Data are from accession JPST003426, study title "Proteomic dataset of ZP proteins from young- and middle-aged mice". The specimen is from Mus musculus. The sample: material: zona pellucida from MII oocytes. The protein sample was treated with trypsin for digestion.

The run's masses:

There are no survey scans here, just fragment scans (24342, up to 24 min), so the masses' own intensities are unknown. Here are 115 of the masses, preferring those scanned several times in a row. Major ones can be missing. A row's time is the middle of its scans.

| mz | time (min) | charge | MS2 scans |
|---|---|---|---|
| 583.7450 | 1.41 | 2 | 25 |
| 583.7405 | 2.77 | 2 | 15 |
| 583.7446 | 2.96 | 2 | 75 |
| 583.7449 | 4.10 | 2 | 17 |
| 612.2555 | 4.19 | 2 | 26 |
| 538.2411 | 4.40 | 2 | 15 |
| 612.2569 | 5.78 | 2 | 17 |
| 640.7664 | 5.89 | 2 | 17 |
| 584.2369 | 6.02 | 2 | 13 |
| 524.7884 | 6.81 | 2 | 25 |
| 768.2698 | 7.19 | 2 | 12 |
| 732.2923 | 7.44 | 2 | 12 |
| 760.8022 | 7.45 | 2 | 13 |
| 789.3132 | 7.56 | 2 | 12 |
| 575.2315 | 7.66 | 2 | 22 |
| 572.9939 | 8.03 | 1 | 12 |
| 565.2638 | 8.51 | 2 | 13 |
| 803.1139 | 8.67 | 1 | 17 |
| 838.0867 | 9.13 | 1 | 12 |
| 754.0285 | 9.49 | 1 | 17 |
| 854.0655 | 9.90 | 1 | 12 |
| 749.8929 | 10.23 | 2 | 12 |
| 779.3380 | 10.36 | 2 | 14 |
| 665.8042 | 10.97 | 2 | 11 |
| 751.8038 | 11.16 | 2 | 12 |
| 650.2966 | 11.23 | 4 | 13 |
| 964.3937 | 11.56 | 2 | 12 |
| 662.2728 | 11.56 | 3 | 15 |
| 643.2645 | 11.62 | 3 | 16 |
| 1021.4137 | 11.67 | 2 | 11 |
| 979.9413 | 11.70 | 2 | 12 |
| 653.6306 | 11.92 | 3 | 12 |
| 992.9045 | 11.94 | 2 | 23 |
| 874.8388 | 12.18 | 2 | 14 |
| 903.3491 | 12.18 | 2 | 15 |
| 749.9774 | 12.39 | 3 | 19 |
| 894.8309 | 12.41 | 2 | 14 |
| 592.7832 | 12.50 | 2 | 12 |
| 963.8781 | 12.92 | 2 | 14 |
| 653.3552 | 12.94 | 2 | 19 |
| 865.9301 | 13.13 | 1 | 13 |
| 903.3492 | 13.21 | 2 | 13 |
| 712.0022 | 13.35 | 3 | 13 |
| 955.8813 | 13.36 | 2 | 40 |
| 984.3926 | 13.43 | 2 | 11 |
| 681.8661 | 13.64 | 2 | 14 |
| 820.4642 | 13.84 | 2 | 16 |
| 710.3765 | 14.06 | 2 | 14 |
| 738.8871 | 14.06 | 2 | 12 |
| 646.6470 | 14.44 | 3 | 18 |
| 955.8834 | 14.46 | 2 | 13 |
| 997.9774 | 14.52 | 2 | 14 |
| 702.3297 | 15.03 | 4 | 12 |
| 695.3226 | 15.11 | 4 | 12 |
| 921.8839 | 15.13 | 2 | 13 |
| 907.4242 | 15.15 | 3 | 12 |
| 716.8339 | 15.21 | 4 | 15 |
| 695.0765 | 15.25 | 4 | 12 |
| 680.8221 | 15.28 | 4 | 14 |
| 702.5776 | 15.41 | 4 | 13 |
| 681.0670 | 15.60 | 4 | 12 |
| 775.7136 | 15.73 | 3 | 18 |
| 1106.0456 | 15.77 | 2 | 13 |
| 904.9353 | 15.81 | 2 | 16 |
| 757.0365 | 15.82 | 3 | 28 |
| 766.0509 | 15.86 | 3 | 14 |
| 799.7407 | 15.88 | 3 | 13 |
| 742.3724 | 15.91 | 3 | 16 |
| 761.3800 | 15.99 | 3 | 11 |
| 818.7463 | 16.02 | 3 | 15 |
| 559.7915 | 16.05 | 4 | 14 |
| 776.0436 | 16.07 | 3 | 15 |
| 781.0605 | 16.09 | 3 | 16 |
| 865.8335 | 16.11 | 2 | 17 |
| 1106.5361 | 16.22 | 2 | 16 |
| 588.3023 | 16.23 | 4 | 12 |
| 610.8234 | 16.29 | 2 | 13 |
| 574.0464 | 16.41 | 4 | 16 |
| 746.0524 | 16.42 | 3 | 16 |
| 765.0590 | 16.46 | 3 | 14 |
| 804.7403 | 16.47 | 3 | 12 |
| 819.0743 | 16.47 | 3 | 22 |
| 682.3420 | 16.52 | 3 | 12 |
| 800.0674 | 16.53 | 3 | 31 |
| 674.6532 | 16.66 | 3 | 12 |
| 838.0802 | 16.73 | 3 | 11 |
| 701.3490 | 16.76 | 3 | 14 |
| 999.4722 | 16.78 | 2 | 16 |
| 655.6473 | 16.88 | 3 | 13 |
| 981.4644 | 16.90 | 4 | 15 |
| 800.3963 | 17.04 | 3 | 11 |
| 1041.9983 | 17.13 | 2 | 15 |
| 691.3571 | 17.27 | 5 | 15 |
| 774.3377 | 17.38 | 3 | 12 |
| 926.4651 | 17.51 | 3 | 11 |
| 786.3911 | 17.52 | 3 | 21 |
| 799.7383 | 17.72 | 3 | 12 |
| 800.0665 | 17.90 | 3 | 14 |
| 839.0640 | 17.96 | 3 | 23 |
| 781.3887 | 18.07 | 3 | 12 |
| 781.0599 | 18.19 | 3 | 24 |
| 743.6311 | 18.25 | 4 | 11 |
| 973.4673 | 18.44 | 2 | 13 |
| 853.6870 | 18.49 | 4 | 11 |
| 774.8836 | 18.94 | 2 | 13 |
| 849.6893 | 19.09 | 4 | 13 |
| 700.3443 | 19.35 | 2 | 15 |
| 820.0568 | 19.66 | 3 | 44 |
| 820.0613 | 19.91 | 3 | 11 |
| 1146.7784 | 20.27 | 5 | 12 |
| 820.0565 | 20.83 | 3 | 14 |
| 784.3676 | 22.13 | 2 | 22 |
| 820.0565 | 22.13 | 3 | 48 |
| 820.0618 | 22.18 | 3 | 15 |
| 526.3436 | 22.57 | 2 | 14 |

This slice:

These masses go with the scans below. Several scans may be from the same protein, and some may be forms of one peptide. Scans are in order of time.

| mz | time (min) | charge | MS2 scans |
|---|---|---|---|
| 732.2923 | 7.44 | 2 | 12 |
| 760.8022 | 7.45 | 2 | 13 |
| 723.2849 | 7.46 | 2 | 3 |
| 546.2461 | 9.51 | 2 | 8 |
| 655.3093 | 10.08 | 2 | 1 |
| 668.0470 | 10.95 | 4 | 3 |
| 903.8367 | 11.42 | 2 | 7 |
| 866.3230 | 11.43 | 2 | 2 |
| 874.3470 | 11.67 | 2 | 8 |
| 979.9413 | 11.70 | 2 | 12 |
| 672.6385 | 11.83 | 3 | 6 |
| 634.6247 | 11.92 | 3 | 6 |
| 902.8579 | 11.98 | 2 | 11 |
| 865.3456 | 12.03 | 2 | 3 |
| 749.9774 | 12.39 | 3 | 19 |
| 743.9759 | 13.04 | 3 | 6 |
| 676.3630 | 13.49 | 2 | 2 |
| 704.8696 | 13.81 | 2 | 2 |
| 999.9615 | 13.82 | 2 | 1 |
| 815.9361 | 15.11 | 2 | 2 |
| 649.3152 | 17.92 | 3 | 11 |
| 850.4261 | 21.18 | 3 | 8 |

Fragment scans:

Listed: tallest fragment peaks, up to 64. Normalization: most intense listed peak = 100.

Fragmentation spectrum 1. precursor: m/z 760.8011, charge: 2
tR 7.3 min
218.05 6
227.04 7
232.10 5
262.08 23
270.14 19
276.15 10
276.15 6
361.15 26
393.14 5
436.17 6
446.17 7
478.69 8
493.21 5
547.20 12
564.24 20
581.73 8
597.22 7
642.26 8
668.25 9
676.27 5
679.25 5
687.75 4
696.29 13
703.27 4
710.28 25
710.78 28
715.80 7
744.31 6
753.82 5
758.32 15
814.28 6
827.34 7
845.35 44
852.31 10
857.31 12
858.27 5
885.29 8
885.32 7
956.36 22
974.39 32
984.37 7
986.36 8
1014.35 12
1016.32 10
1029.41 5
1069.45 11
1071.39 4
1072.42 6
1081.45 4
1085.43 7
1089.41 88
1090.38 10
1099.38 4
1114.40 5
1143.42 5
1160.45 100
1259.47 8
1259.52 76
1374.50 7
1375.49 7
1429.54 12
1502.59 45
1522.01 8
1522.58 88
Peptide candidates:
#1 TC[+57.0215]VADESH[+57.0215]AGC[+57.0215]EK	90%
Fragment ions: 262.08 = b2, 276.15 = y2, 361.15 = b3, 436.17 = y3, 446.17 = int C[+57.0215]VAD, 478.69 = y8-H2O^2, 493.21 = y4, 547.20 = b5, 564.24 = y5, 676.27 = b6, 687.75 = b12^2, 710.28 = y12^2, 710.78 = y12^2 iso1, 758.32 = y6, 827.34 = y7-H2O, 845.35 = y7, 974.39 = y8, 1072.42 = y9-NH3, 1085.43 = b10, 1089.41 = y9, 1143.42 = y10-NH3, 1160.45 = y10, 1259.52 = y11, 1374.50 = b12

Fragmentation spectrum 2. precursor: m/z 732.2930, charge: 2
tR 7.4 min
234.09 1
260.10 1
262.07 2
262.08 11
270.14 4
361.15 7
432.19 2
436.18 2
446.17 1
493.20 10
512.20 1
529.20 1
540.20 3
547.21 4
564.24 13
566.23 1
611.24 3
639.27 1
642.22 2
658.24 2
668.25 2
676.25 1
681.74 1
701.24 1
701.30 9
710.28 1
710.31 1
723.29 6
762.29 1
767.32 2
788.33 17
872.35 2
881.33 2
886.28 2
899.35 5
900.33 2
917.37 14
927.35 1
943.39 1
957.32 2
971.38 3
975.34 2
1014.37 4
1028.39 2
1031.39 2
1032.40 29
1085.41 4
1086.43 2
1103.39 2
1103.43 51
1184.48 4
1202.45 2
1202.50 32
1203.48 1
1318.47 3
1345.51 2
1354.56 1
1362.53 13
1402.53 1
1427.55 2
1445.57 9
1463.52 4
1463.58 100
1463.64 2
Compared with scan 1, the neutral mass is about 57.02 Da lighter. Recurring here: scan 1's b2, b3, b5, y3, y4 and y5. Moved by the same mass: that scan's b10 to 1028.39, y6 to 701.30, y7 to 788.33, y8 to 917.37, y9 to 1032.40.
Peptide candidates:
#1 TC[+57.0215]VADESHAGC[+57.0215]EK	99%
Fragment ions: 234.09 = a2, 260.10 = int C[+57.0215]V, 262.08 = b2, 361.15 = b3, 432.19 = b4, 436.18 = y3, 446.17 = int C[+57.0215]VAD, 493.20 = y4, 529.20 = b5-H2O, 547.21 = b5, 564.24 = y5, 658.24 = b6-H2O, 676.25 = b6, 701.30 = y6, 723.29 = parent-H2O^2, 788.33 = y7, 917.37 = y8, 943.39 = a9, 971.38 = b9, 1028.39 = b10, 1032.40 = y9, 1085.41 = y10-H2O, 1103.43 = y10, 1184.48 = y11-H2O, 1202.50 = y11, 1345.51 = y12-NH3, 1362.53 = y12, 1463.58 = parent

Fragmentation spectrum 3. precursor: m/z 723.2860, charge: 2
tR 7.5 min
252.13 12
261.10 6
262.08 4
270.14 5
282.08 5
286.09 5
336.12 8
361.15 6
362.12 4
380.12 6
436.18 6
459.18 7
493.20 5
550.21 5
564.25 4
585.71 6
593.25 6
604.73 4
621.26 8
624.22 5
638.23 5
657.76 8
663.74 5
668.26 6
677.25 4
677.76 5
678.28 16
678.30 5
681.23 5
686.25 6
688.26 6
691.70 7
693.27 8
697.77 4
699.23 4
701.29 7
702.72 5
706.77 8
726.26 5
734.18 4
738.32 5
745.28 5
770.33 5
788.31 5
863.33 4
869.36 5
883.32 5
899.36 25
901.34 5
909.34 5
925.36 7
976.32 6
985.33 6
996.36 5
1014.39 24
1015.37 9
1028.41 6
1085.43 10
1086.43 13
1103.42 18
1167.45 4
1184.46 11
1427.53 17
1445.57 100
Against scan 2, this peptide measures about 18.01 Da lighter. Shared peaks include scan 2's b3, y3, y4 and y5. Moved by the same mass: scan 2's y7 to 770.33, y8 to 899.36, y9 to 1014.39, y10 to 1085.43.
Peptide candidates:
#1 TC[+57.0215]VADES[-18.0106]HAGC[+57.0215]EK	70%
#2 TC[+57.0215]VADE[-18.0106]SHAGC[+57.0215]EK	10%
Same sequence; the site is what is uncertain.
Fragment ions (top candidate): 361.15 = b3, 436.18 = y3, 493.20 = y4, 564.25 = y5, 745.28 = b7, 770.33 = y7, 899.36 = y8, 996.36 = y9-H2O, 1014.39 = y9, 1085.43 = y10, 1086.43 = y10 iso1, 1167.45 = y11-NH3, 1445.57 = parent

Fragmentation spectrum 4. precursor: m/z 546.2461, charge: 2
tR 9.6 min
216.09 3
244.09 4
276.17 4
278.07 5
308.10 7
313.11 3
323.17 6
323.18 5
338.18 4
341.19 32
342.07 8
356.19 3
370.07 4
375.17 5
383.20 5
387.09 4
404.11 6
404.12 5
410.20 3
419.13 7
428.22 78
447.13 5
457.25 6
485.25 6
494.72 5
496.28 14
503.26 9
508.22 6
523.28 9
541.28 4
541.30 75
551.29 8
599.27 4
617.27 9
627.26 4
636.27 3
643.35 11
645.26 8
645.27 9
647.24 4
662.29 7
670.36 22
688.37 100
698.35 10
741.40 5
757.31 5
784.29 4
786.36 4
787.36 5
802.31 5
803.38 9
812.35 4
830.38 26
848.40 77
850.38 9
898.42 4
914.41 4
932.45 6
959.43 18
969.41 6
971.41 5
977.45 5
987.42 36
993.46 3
Peptide candidates:
#1 NEC[+57.0215]FLSH[+57.0215]K	70%
Fragment ions: 216.09 = a2, 308.10 = int C[+57.0215]F, 341.19 = y2, 387.09 = b3-NH3, 404.12 = b3, 428.22 = y3, 508.22 = int C[+57.0215]FLS, 541.30 = y4, 647.24 = b5-NH3, 670.36 = y5-H2O, 688.37 = y5, 848.40 = y6, 959.43 = y7-H2O, 977.45 = y7

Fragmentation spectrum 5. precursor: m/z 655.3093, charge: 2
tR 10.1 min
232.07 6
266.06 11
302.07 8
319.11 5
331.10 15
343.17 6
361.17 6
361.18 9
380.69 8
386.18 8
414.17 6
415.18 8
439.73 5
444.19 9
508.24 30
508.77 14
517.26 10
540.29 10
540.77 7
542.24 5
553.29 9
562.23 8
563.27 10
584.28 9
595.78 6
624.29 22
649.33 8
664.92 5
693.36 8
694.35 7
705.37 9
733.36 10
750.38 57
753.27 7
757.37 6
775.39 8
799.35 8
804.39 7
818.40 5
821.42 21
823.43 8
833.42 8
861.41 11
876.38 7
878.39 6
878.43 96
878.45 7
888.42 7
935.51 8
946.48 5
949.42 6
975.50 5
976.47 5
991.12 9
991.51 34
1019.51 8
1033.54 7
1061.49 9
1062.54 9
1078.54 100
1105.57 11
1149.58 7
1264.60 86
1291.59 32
Peptide candidates:
#1 C[+57.0215]ASIQK[+114.0317]FGER	45%
#2 C[+57.0215]ASLQK[+114.0317]FGER	45%
Leucine and isoleucine cannot be told apart here.
Fragment ions (top candidate): 232.07 = b2, 319.11 = b3, 343.17 = y3-H2O, 361.18 = y3, 414.17 = b4-H2O, 508.24 = y4, 542.24 = b5-H2O, 750.38 = y5, 861.41 = y6-NH3, 878.43 = y6, 991.51 = y7, 1078.54 = y8, 1149.58 = y9

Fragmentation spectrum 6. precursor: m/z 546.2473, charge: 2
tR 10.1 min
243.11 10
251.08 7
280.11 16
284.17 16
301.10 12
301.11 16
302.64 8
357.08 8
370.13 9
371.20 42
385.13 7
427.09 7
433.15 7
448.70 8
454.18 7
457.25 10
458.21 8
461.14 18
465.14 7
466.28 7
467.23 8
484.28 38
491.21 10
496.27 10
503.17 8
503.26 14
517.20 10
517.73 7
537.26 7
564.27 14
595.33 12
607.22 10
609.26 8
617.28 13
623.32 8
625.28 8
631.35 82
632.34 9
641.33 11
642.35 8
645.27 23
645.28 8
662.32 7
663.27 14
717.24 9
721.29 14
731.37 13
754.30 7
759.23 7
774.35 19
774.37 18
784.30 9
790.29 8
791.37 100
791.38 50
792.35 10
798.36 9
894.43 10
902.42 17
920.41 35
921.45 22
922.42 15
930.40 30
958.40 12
Peptide candidates:
#1 [+57.0215]-NEC[+57.0215]FLSHK	90%
Fragment ions: 284.17 = y2, 301.11 = b2, 371.20 = y3, 433.15 = a3, 461.14 = b3, 466.28 = y4-H2O, 484.28 = y4, 631.35 = y5, 721.29 = b5, 774.35 = y6-NH3, 791.38 = y6, 902.42 = y7-H2O, 920.41 = y7

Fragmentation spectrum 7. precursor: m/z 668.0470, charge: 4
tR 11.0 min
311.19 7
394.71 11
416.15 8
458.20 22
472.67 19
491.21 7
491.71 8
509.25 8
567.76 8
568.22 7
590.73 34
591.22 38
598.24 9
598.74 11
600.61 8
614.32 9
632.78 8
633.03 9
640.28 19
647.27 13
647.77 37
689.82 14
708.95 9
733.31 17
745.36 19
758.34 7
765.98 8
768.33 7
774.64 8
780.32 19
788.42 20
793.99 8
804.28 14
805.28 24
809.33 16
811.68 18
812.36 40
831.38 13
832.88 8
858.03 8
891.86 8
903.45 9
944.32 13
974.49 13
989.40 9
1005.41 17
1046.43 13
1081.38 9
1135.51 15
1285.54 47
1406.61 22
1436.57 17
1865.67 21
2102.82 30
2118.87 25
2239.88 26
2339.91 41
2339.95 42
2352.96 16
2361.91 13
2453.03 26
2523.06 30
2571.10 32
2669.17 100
Peptide candidates:
#1 [+57.0215]-VHKEC[+57.0215]C[+57.0215]HGDLLEC[+57.0215]ADDRADLAK	15%
#2 VH[+57.0215]KEC[+57.0215]C[+57.0215]HGDLLEC[+57.0215]ADDRADLAK	15%
#3 VHKEC[+57.0215]C[+57.0215]H[+57.0215]GDLLEC[+57.0215]ADDRADLAK	15%
#4 VHKE[+57.0215]C[+57.0215]C[+57.0215]HGDLLEC[+57.0215]ADDRADLAK	10%
Same sequence; the site is what is uncertain.
Fragment ions (top candidate): 394.71 = y7^2, 567.76 = y10^2, 590.73 = b9^2, 647.27 = b10^2, 745.36 = y13^2, 768.33 = b12^2, 780.32 = b19^3, 788.42 = y7, 831.38 = y15^2, 903.45 = y8, 974.49 = y9, 1406.61 = b11, 2118.87 = y18, 2523.06 = b21, 2669.17 = parent

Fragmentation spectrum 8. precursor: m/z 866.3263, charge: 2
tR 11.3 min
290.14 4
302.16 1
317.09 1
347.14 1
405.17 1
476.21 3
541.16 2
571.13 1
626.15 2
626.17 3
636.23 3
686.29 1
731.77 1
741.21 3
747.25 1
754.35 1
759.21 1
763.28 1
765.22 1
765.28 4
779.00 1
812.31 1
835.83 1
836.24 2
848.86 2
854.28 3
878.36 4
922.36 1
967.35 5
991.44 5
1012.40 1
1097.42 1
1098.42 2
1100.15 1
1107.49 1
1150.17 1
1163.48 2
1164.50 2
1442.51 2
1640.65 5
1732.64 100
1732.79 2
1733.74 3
Peptide candidates:
#1 E[-18.0106]C[+57.0215]C[+57.0215]HGDLLEC[+57.0215]ADDR	80%
#2 EC[+57.0215]C[+57.0215]HGD[-18.0106]LLEC[+57.0215]ADDR	5%
Same sequence; the site is what is uncertain.
Fragment ions (top candidate): 290.14 = y2, 405.17 = y3, 476.21 = y4, 626.17 = b5, 636.23 = y5, 741.21 = b6, 765.28 = y6, 854.28 = b7, 878.36 = y7, 967.35 = b8, 991.44 = y8, 1163.48 = y10, 1442.51 = b12

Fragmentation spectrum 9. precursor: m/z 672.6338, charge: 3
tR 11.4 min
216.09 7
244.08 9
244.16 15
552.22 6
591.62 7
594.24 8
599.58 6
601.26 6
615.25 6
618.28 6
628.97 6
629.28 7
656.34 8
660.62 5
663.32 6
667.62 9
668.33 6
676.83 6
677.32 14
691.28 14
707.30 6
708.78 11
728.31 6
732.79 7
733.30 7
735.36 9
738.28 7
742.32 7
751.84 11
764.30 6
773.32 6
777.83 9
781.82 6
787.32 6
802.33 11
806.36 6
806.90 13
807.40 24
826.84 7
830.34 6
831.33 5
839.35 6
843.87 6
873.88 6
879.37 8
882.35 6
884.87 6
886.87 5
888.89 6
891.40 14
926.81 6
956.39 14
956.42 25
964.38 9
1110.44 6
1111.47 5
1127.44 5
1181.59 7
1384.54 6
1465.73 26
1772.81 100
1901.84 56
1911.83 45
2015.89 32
Peptide candidates:
#1 NEC[+57.0215]FLSHKDDSPDLPK[+114.0317]	25%
#2 NEC[+57.0215]FLSHK[+114.0317]DDSPDLPK	10%
Same sequence; the site is what is uncertain.
Fragment ions (top candidate): 615.25 = b10-NH3^2, 676.83 = y11^2, 707.30 = b12-NH3^2, 733.30 = b6-H2O, 764.30 = b13-H2O^2, 773.32 = b13^2, 806.90 = y13^2, 807.40 = y13^2 iso1, 1465.73 = y12, 1772.81 = y14, 1901.84 = y15, 2015.89 = parent

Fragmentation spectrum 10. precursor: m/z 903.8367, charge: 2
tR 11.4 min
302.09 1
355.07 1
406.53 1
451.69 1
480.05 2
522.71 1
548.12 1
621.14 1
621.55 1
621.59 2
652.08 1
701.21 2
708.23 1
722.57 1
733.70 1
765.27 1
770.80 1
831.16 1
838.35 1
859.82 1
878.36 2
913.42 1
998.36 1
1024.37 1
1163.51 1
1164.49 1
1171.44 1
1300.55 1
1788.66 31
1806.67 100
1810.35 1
Peptide candidates:
#1 [+57.0215]-EC[+57.0215]C[+57.0215]HGDLLEC[+57.0215]ADDR	20%
#2 E[+57.0215]C[+57.0215]C[+57.0215]HGDLLEC[+57.0215]ADDR	15%
Same sequence; the site is what is uncertain.
Fragment ions (top candidate): 701.21 = b5, 765.27 = y6, 878.36 = y7, 1163.51 = y10, 1171.44 = b9, 1300.55 = y11, 1806.67 = parent

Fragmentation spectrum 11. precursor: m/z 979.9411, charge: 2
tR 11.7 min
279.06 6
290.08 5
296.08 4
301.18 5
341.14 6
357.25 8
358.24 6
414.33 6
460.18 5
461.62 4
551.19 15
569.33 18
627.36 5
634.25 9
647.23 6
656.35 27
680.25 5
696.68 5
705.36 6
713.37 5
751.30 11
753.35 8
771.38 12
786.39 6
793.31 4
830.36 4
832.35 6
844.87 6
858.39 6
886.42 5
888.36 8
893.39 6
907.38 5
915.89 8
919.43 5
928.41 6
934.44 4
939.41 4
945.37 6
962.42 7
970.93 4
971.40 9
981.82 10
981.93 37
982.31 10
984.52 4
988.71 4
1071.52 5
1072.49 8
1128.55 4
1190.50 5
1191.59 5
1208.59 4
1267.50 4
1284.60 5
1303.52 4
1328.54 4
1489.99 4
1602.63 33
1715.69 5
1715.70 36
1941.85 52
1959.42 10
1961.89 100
Peptide candidates:
#1 NEC[+57.0215]FLSHK[+57.0215]DDSPDLPK	65%
#2 NEC[+57.0215]FLSHKD[+57.0215]DSPDLPK	10%
Same sequence; the site is what is uncertain.
Fragment ions (top candidate): 357.25 = y3, 551.19 = b4, 569.33 = y5, 647.23 = b5-NH3, 656.35 = y6, 751.30 = b6, 771.38 = y7, 793.31 = b13-NH3^2, 858.39 = y14^2, 886.42 = y8, 888.36 = b7, 970.93 = parent-H2O^2, 1071.52 = y9, 1208.59 = y10, 1303.52 = b10, 1602.63 = b13, 1715.70 = b14

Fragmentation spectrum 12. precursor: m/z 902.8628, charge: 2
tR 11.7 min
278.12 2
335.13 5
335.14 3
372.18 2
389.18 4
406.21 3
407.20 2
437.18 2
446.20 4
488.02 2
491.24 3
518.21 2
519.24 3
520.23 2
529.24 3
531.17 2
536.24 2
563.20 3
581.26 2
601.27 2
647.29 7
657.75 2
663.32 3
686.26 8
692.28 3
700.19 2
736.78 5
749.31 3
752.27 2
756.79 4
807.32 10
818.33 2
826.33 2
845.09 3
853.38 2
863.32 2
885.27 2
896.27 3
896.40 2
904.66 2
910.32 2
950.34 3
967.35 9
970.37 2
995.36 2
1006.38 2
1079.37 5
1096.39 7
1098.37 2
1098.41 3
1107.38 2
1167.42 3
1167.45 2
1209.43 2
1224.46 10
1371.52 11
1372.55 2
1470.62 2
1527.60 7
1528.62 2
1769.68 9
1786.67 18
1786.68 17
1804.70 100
Peptide candidates:
#1 YNGVFQEC[+57.0215]C[+57.0215]QAE[+57.0215]DK	40%
#2 YNGVFQEC[+57.0215]C[+57.0215]QAED[+57.0215]K	30%
Same sequence; the site is what is uncertain.
Fragment ions (top candidate): 278.12 = b2, 335.13 = b3, 519.24 = y4, 581.26 = b5, 647.29 = y5, 686.26 = y10^2, 807.32 = y6, 950.34 = y7-NH3, 967.35 = y7, 1079.37 = y8-NH3, 1096.39 = y8, 1224.46 = y9, 1371.52 = y10, 1470.62 = y11, 1527.60 = y12, 1804.70 = parent

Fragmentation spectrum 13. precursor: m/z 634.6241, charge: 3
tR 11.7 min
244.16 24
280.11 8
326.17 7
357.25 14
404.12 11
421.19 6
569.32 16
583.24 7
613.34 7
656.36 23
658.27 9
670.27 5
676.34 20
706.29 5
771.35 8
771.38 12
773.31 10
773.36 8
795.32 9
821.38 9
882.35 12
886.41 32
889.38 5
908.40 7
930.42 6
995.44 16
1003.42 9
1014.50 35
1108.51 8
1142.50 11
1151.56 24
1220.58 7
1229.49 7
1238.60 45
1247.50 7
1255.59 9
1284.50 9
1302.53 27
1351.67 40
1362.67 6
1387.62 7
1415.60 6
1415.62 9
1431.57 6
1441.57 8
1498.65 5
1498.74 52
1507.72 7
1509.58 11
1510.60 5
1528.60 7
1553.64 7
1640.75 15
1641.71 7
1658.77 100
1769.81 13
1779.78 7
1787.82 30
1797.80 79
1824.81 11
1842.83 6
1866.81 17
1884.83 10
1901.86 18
Peptide candidates:
#1 NEC[+57.0215]FLSHKDDSPDLPK	99%
Fragment ions: 244.16 = y2, 326.17 = int PDL, 357.25 = y3, 404.12 = b3, 421.19 = int C[+57.0215]FL, 569.32 = y5, 656.36 = y6, 658.27 = b11-H2O^2, 676.34 = y12^2, 771.38 = y7, 773.31 = b13^2, 821.38 = y14-NH3^2, 886.41 = y8, 1014.50 = y9, 1151.56 = y10, 1220.58 = y11-H2O, 1229.49 = b10-NH3, 1238.60 = y11, 1351.67 = y12, 1498.74 = y13, 1528.60 = b13-NH3, 1640.75 = y14-H2O, 1658.77 = y14, 1769.81 = y15-H2O, 1787.82 = y15, 1901.86 = parent

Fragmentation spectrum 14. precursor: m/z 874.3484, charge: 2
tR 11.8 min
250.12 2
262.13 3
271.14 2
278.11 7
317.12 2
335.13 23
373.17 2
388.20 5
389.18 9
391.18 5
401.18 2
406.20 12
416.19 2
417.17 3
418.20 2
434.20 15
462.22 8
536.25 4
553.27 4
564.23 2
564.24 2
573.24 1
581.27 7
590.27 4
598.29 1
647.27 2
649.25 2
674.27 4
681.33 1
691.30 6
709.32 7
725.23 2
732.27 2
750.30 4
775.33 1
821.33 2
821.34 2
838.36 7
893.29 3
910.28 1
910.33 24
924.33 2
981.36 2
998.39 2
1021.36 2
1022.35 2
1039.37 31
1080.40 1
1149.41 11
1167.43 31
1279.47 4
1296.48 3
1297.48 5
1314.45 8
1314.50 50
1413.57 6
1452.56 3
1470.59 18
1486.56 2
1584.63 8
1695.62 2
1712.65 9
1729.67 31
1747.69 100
Peptide candidates:
#1 YNGVFQEC[+57.0215]C[+57.0215]QAEDK	99%
Fragment ions: 250.12 = a2, 262.13 = y2, 271.14 = int NGV, 278.11 = b2, 317.12 = b3-H2O, 335.13 = b3, 373.17 = y3-H2O, 391.18 = y3, 406.20 = a4, 416.19 = b4-H2O, 417.17 = b4-NH3, 418.20 = int NGVF, 434.20 = b4, 462.22 = y4, 553.27 = a5, 564.24 = b5-NH3, 573.24 = y5-NH3, 581.27 = b5, 590.27 = y5, 649.25 = y10-NH3^2, 681.33 = a6, 709.32 = b6, 750.30 = y6, 821.34 = b7-NH3, 838.36 = b7, 893.29 = y7-NH3, 910.33 = y7, 981.36 = b8-NH3, 998.39 = b8, 1021.36 = y8-H2O, 1022.35 = y8-NH3, 1039.37 = y8, 1149.41 = y9-H2O, 1167.43 = y9, 1296.48 = y10-H2O, 1297.48 = y10-NH3, 1314.50 = y10, 1413.57 = y11, 1452.56 = y12-H2O, 1470.59 = y12, 1486.56 = b12, 1584.63 = y13, 1747.69 = parent

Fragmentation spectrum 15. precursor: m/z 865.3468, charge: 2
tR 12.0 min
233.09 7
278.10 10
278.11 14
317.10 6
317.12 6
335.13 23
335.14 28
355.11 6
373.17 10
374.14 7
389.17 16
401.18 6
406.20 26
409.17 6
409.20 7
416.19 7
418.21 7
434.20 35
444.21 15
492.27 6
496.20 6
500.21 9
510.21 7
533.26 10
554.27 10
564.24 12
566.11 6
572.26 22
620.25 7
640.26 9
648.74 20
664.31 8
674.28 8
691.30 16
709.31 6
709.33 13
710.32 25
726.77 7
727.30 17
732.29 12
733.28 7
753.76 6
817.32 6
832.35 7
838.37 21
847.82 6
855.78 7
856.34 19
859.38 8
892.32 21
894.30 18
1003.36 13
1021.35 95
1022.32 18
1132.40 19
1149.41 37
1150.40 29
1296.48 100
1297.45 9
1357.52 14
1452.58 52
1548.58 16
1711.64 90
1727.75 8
Against scan 14, the neutral mass is about 18.00 Da lighter. The peaks in common include that scan's b2, b3, b4, b6 and b7. Moved by the same mass: that scan's y3 to 373.17, y4 to 444.21, y5 to 572.26, y6 to 732.29, y7 to 892.32.
Peptide candidates:
#1 YNGVFQEC[+57.0215]C[+57.0215]QAED[-18.0106]K	55%
#2 YNGVFQEC[+57.0215]C[+57.0215]QAE[-18.0106]DK	30%
Same sequence; the site is what is uncertain.
Fragment ions (top candidate): 278.11 = b2, 317.12 = b3-H2O, 335.14 = b3, 373.17 = y3, 406.20 = a4, 416.19 = b4-H2O, 418.21 = int NGVF, 434.20 = b4, 444.21 = y4, 564.24 = b5-NH3, 572.26 = y5, 648.74 = y10^2, 709.33 = b6, 732.29 = y6, 838.37 = b7, 856.34 = parent-H2O^2, 892.32 = y7, 1003.36 = y8-H2O, 1021.35 = y8, 1132.40 = y9-NH3, 1149.41 = y9, 1296.48 = y10, 1357.52 = b11, 1452.58 = y12, 1548.58 = y13-H2O

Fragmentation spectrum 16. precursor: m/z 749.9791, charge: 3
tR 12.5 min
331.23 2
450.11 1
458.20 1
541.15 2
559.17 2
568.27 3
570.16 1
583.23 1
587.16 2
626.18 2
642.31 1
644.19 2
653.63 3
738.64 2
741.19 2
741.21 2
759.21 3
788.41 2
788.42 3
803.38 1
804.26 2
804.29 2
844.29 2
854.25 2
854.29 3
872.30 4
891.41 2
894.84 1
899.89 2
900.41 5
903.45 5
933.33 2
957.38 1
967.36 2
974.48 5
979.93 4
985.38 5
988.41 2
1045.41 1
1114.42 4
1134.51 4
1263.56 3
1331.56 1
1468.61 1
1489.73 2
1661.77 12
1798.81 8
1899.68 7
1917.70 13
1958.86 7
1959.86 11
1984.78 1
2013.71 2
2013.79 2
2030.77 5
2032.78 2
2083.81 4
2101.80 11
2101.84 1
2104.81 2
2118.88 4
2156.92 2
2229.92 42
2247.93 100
Peptide candidates:
#1 EC[+57.0215]C[+57.0215]HGDLLEC[+57.0215]ADDRADLAK	99%
Fragment ions: 331.23 = y3, 450.11 = b3, 458.20 = int ADDR, 559.17 = a4, 587.16 = b4, 626.18 = b5-H2O, 644.19 = b5, 653.63 = y17^3, 741.21 = b6-H2O, 759.21 = b6, 788.42 = y7, 854.29 = b7-H2O, 872.30 = b7, 891.41 = y16-NH3^2, 903.45 = y8, 957.38 = a8, 967.36 = b8-H2O, 974.48 = y9, 979.93 = y17^2, 985.38 = b8, 1114.42 = b9, 1134.51 = y10, 1263.56 = y11, 1489.73 = y13, 1661.77 = y15, 1798.81 = y16, 1899.68 = b16-H2O, 1917.70 = b16, 1958.86 = y17, 1959.86 = y17 iso1, 2030.77 = b17, 2083.81 = b18-H2O, 2101.80 = b18, 2101.84 = y18-NH3, 2118.88 = y18, 2247.93 = parent

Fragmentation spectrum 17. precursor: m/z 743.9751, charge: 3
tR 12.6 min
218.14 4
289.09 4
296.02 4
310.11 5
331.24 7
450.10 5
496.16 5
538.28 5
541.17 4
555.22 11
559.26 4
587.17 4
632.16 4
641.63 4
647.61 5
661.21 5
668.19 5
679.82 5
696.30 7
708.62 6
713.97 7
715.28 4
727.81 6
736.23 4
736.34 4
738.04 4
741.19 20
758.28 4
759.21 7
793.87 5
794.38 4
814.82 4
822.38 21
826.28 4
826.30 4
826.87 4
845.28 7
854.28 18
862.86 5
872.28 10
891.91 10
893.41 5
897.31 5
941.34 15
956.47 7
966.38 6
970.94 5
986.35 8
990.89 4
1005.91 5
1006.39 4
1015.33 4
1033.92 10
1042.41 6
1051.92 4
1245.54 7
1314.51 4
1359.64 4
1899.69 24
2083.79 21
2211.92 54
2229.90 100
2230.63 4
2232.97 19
Peptide candidates:
#1 EC[+57.0215]C[+57.0215]HGDLLEC[+57.0215]ADDRAD[-18.0106]LAK	30%
#2 EC[+57.0215]C[+57.0215]HGDLLEC[+57.0215]AD[-18.0106]DRADLAK	30%
#3 EC[+57.0215]C[+57.0215]HGDLLEC[+57.0215]ADD[-18.0106]RADLAK	30%
Same sequence; the site is what is uncertain.
Fragment ions (top candidate): 310.11 = int HGD, 331.24 = y3, 450.10 = b3, 587.17 = b4, 679.82 = y12^2, 759.21 = b6, 793.87 = y14^2, 822.38 = y15^2, 854.28 = b7-H2O, 872.28 = b7, 941.34 = b16-H2O^2, 956.47 = y9, 1042.41 = b18^2, 1245.54 = y11, 1899.69 = b16, 2083.79 = b18

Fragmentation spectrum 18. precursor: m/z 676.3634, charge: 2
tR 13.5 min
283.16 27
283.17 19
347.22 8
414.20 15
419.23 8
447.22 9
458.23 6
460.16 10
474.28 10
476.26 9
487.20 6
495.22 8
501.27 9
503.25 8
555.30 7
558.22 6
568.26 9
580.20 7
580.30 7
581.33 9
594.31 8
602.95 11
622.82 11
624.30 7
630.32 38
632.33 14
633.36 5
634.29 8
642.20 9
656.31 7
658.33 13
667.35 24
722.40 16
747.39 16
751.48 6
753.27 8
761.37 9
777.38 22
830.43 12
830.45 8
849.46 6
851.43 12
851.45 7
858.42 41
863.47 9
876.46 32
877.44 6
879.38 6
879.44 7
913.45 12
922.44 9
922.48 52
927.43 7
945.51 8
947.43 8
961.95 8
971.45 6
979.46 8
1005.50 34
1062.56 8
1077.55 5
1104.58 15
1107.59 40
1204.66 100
Peptide candidates:
#1 FPK[+57.0215]AEFVEVTK	90%
Fragment ions: 283.17 = int PK[+57.0215], 447.22 = int AEFV, 476.26 = y4, 501.27 = b4, 503.25 = b8^2, 594.31 = b10-H2O^2, 630.32 = b5, 667.35 = parent-H2O^2, 722.40 = y6, 777.38 = b6, 851.45 = y7, 876.46 = b7, 922.48 = y8, 1005.50 = b8, 1104.58 = b9, 1107.59 = y9, 1204.66 = y10

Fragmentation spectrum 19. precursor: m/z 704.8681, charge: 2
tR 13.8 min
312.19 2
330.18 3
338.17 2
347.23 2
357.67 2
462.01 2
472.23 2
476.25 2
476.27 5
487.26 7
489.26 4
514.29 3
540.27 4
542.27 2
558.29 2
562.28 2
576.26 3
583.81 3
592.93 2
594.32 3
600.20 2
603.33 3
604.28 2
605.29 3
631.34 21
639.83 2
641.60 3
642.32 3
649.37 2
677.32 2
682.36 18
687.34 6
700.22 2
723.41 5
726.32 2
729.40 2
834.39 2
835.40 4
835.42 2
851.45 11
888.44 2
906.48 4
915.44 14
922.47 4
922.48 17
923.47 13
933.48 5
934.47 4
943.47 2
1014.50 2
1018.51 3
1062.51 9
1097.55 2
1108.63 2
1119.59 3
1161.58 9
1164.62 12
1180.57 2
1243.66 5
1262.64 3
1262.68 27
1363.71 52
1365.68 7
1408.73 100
Compared with scan 18, the neutral mass is about 57.01 Da heavier. The peaks in common include that scan's y4, y7 and y8. Moved by the same mass: scan 18's b4 to 558.29, b5 to 687.34, b6 to 834.39, b7 to 933.48, b8 to 1062.51.
Peptide candidates:
#1 FPK[+114.0317]AEFVEVTK	75%
Fragment ions: 347.23 = y3, 476.27 = y4, 487.26 = b3, 540.27 = b4-H2O, 558.29 = b4, 631.34 = y10^2, 687.34 = b5, 834.39 = b6, 851.45 = y7, 915.44 = b7-H2O, 922.48 = y8, 923.47 = y8 iso1, 933.48 = b7, 1062.51 = b8, 1161.58 = b9, 1164.62 = y9, 1243.66 = y10-H2O, 1262.64 = b10, 1408.73 = parent

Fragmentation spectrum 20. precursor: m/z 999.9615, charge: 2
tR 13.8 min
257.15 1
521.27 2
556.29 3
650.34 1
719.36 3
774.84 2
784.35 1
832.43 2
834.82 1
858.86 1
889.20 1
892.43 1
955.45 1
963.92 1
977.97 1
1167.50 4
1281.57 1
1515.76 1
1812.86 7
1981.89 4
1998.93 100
Peptide candidates:
#1 ADLAK[+57.0215]YIC[+57.0215]DNQDTISSK	20%
#2 [+57.0215]-ADLAKYIC[+57.0215]DNQDTISSK	15%
Same sequence; the site is what is uncertain.
Fragment ions (top candidate): 650.34 = y6, 719.36 = b6, 774.84 = b13-NH3^2, 892.43 = y8, 955.45 = y16-H2O^2, 1167.50 = y10, 1812.86 = y15, 1998.93 = parent

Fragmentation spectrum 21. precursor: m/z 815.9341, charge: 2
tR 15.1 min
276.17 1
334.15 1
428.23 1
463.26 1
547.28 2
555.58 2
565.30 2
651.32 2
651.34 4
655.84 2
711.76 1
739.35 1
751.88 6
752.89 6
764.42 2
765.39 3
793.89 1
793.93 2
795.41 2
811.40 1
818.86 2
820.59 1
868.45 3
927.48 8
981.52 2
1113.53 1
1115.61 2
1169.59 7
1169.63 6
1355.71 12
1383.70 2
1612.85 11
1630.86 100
Peptide candidates:
#1 KFWGK[+57.0215]YLYEIAR	40%
Fragment ions: 276.17 = b2, 651.34 = y5, 751.88 = y11^2, 764.42 = y6, 927.48 = y7, 1169.63 = y9, 1355.71 = y10, 1630.86 = parent

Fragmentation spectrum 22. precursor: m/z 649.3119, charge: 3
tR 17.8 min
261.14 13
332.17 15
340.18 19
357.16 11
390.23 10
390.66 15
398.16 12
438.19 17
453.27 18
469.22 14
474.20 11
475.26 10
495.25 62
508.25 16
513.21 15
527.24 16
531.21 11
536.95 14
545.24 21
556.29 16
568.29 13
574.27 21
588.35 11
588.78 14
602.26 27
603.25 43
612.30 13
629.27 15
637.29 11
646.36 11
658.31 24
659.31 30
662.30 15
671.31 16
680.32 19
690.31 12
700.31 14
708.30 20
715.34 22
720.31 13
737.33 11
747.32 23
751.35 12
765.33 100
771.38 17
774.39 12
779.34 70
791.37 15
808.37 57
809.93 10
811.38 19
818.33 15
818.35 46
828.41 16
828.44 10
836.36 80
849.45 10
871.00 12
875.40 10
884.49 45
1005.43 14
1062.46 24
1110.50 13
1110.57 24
Peptide candidates:
#1 [+57.0215]-HPYFYAPELLYYANK	25%
#2 H[+57.0215]PYFYAPELLYYANK	15%
Same sequence; the site is what is uncertain.
Fragment ions (top candidate): 340.18 = int PEL, 453.27 = int PELL, 495.25 = y4, 574.27 = a4, 602.26 = b4, 658.31 = y5, 737.33 = a5, 747.32 = b5-H2O, 765.33 = b5, 808.37 = a6, 818.35 = b6-H2O, 836.36 = b6, 884.49 = y7, 1062.46 = b8, 1110.57 = y9

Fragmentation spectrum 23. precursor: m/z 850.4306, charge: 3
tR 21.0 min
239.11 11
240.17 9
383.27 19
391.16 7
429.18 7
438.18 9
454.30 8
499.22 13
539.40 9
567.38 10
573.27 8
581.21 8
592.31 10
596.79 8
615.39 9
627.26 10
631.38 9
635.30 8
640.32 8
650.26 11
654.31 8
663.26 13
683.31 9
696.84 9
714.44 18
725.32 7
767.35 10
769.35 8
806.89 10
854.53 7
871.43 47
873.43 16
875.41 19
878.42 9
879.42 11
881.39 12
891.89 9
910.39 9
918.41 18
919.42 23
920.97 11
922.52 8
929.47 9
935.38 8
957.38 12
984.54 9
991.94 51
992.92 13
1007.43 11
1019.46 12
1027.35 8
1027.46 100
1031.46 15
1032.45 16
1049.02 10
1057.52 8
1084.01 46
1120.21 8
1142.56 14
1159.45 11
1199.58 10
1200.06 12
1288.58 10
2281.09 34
Peptide candidates: unassigned

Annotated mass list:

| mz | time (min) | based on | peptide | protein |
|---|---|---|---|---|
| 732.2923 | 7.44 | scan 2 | TC[+57.0215]VADESHAGC[+57.0215]EK | ALB of Bos taurus, a contaminant |
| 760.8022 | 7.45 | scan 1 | TC[+57.0215]VADESH[+57.0215]AGC[+57.0215]EK | ALB of Bos taurus, a contaminant |
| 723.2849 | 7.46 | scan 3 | TC[+57.0215]VADES[-18.0106]HAGC[+57.0215]EK (uncertain) | ALB of Bos taurus, a contaminant, if the peptide is right |
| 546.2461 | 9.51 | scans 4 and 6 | [+57.0215]-NEC[+57.0215]FLSHK | ALB of Bos taurus, a contaminant |
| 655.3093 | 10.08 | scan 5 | C[+57.0215]ASIQK[+114.0317]FGER (I or L uncertain) | ALB of Bos taurus, a contaminant |
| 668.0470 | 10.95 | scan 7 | [+57.0215]-VHKEC[+57.0215]C[+57.0215]HGDLLEC[+57.0215]ADDRADLAK (only a guess) | ALB of Bos taurus, a contaminant, if the peptide is right |
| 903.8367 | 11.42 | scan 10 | [+57.0215]-EC[+57.0215]C[+57.0215]HGDLLEC[+57.0215]ADDR (only a guess) | ALB of Bos taurus, a contaminant, if the peptide is right |
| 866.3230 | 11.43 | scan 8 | E[-18.0106]C[+57.0215]C[+57.0215]HGDLLEC[+57.0215]ADDR (site uncertain) | ALB of Bos taurus, a contaminant |
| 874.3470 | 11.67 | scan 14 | YNGVFQEC[+57.0215]C[+57.0215]QAEDK | ALB of Bos taurus, a contaminant |
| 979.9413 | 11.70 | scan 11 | NEC[+57.0215]FLSHK[+57.0215]DDSPDLPK (uncertain) | ALB of Bos taurus, a contaminant, if the peptide is right |
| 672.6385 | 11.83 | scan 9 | NEC[+57.0215]FLSHKDDSPDLPK[+114.0317] (only a guess) | ALB of Bos taurus, a contaminant, if the peptide is right |
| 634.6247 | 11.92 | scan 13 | NEC[+57.0215]FLSHKDDSPDLPK | ALB of Bos taurus, a contaminant |
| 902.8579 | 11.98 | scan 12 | YNGVFQEC[+57.0215]C[+57.0215]QAE[+57.0215]DK (only a guess) | ALB of Bos taurus, a contaminant, if the peptide is right |
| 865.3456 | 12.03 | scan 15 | YNGVFQEC[+57.0215]C[+57.0215]QAED[-18.0106]K (site uncertain) | ALB of Bos taurus, a contaminant |
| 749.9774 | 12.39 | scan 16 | EC[+57.0215]C[+57.0215]HGDLLEC[+57.0215]ADDRADLAK | ALB of Bos taurus, a contaminant |
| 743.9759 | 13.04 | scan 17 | EC[+57.0215]C[+57.0215]HGDLLEC[+57.0215]ADDRAD[-18.0106]LAK (site uncertain) | ALB of Bos taurus, a contaminant |
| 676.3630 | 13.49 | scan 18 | FPK[+57.0215]AEFVEVTK | ALB of Bos taurus, a contaminant |
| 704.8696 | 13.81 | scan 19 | FPK[+114.0317]AEFVEVTK (uncertain) | ALB of Bos taurus, a contaminant, if the peptide is right |
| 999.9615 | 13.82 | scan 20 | ADLAK[+57.0215]YIC[+57.0215]DNQDTISSK (only a guess) | ALB of Bos taurus, a contaminant, if the peptide is right |
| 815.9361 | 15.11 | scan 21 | KFWGK[+57.0215]YLYEIAR (only a guess) | ALB of Bos taurus, a contaminant, if the peptide is right |
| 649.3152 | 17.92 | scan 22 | [+57.0215]-HPYFYAPELLYYANK (only a guess) | ALB of Bos taurus, a contaminant, if the peptide is right |
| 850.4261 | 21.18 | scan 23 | unknown | - |

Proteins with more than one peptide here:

- Scans 1, 2, 5, 6, 8, 13, 14, 15, 16, 17 and 18: 8 peptides of Albumin (ALB, P02769, Bos taurus), a common contaminant. These scans cover residues 76-88, 123-138, 184-197, 223-232, 246-256 and 267-285 of its 607 residues. Scans 3, 4, 7, 9, 10, 11, 12, 19, 20, 21 and 22 may belong here too.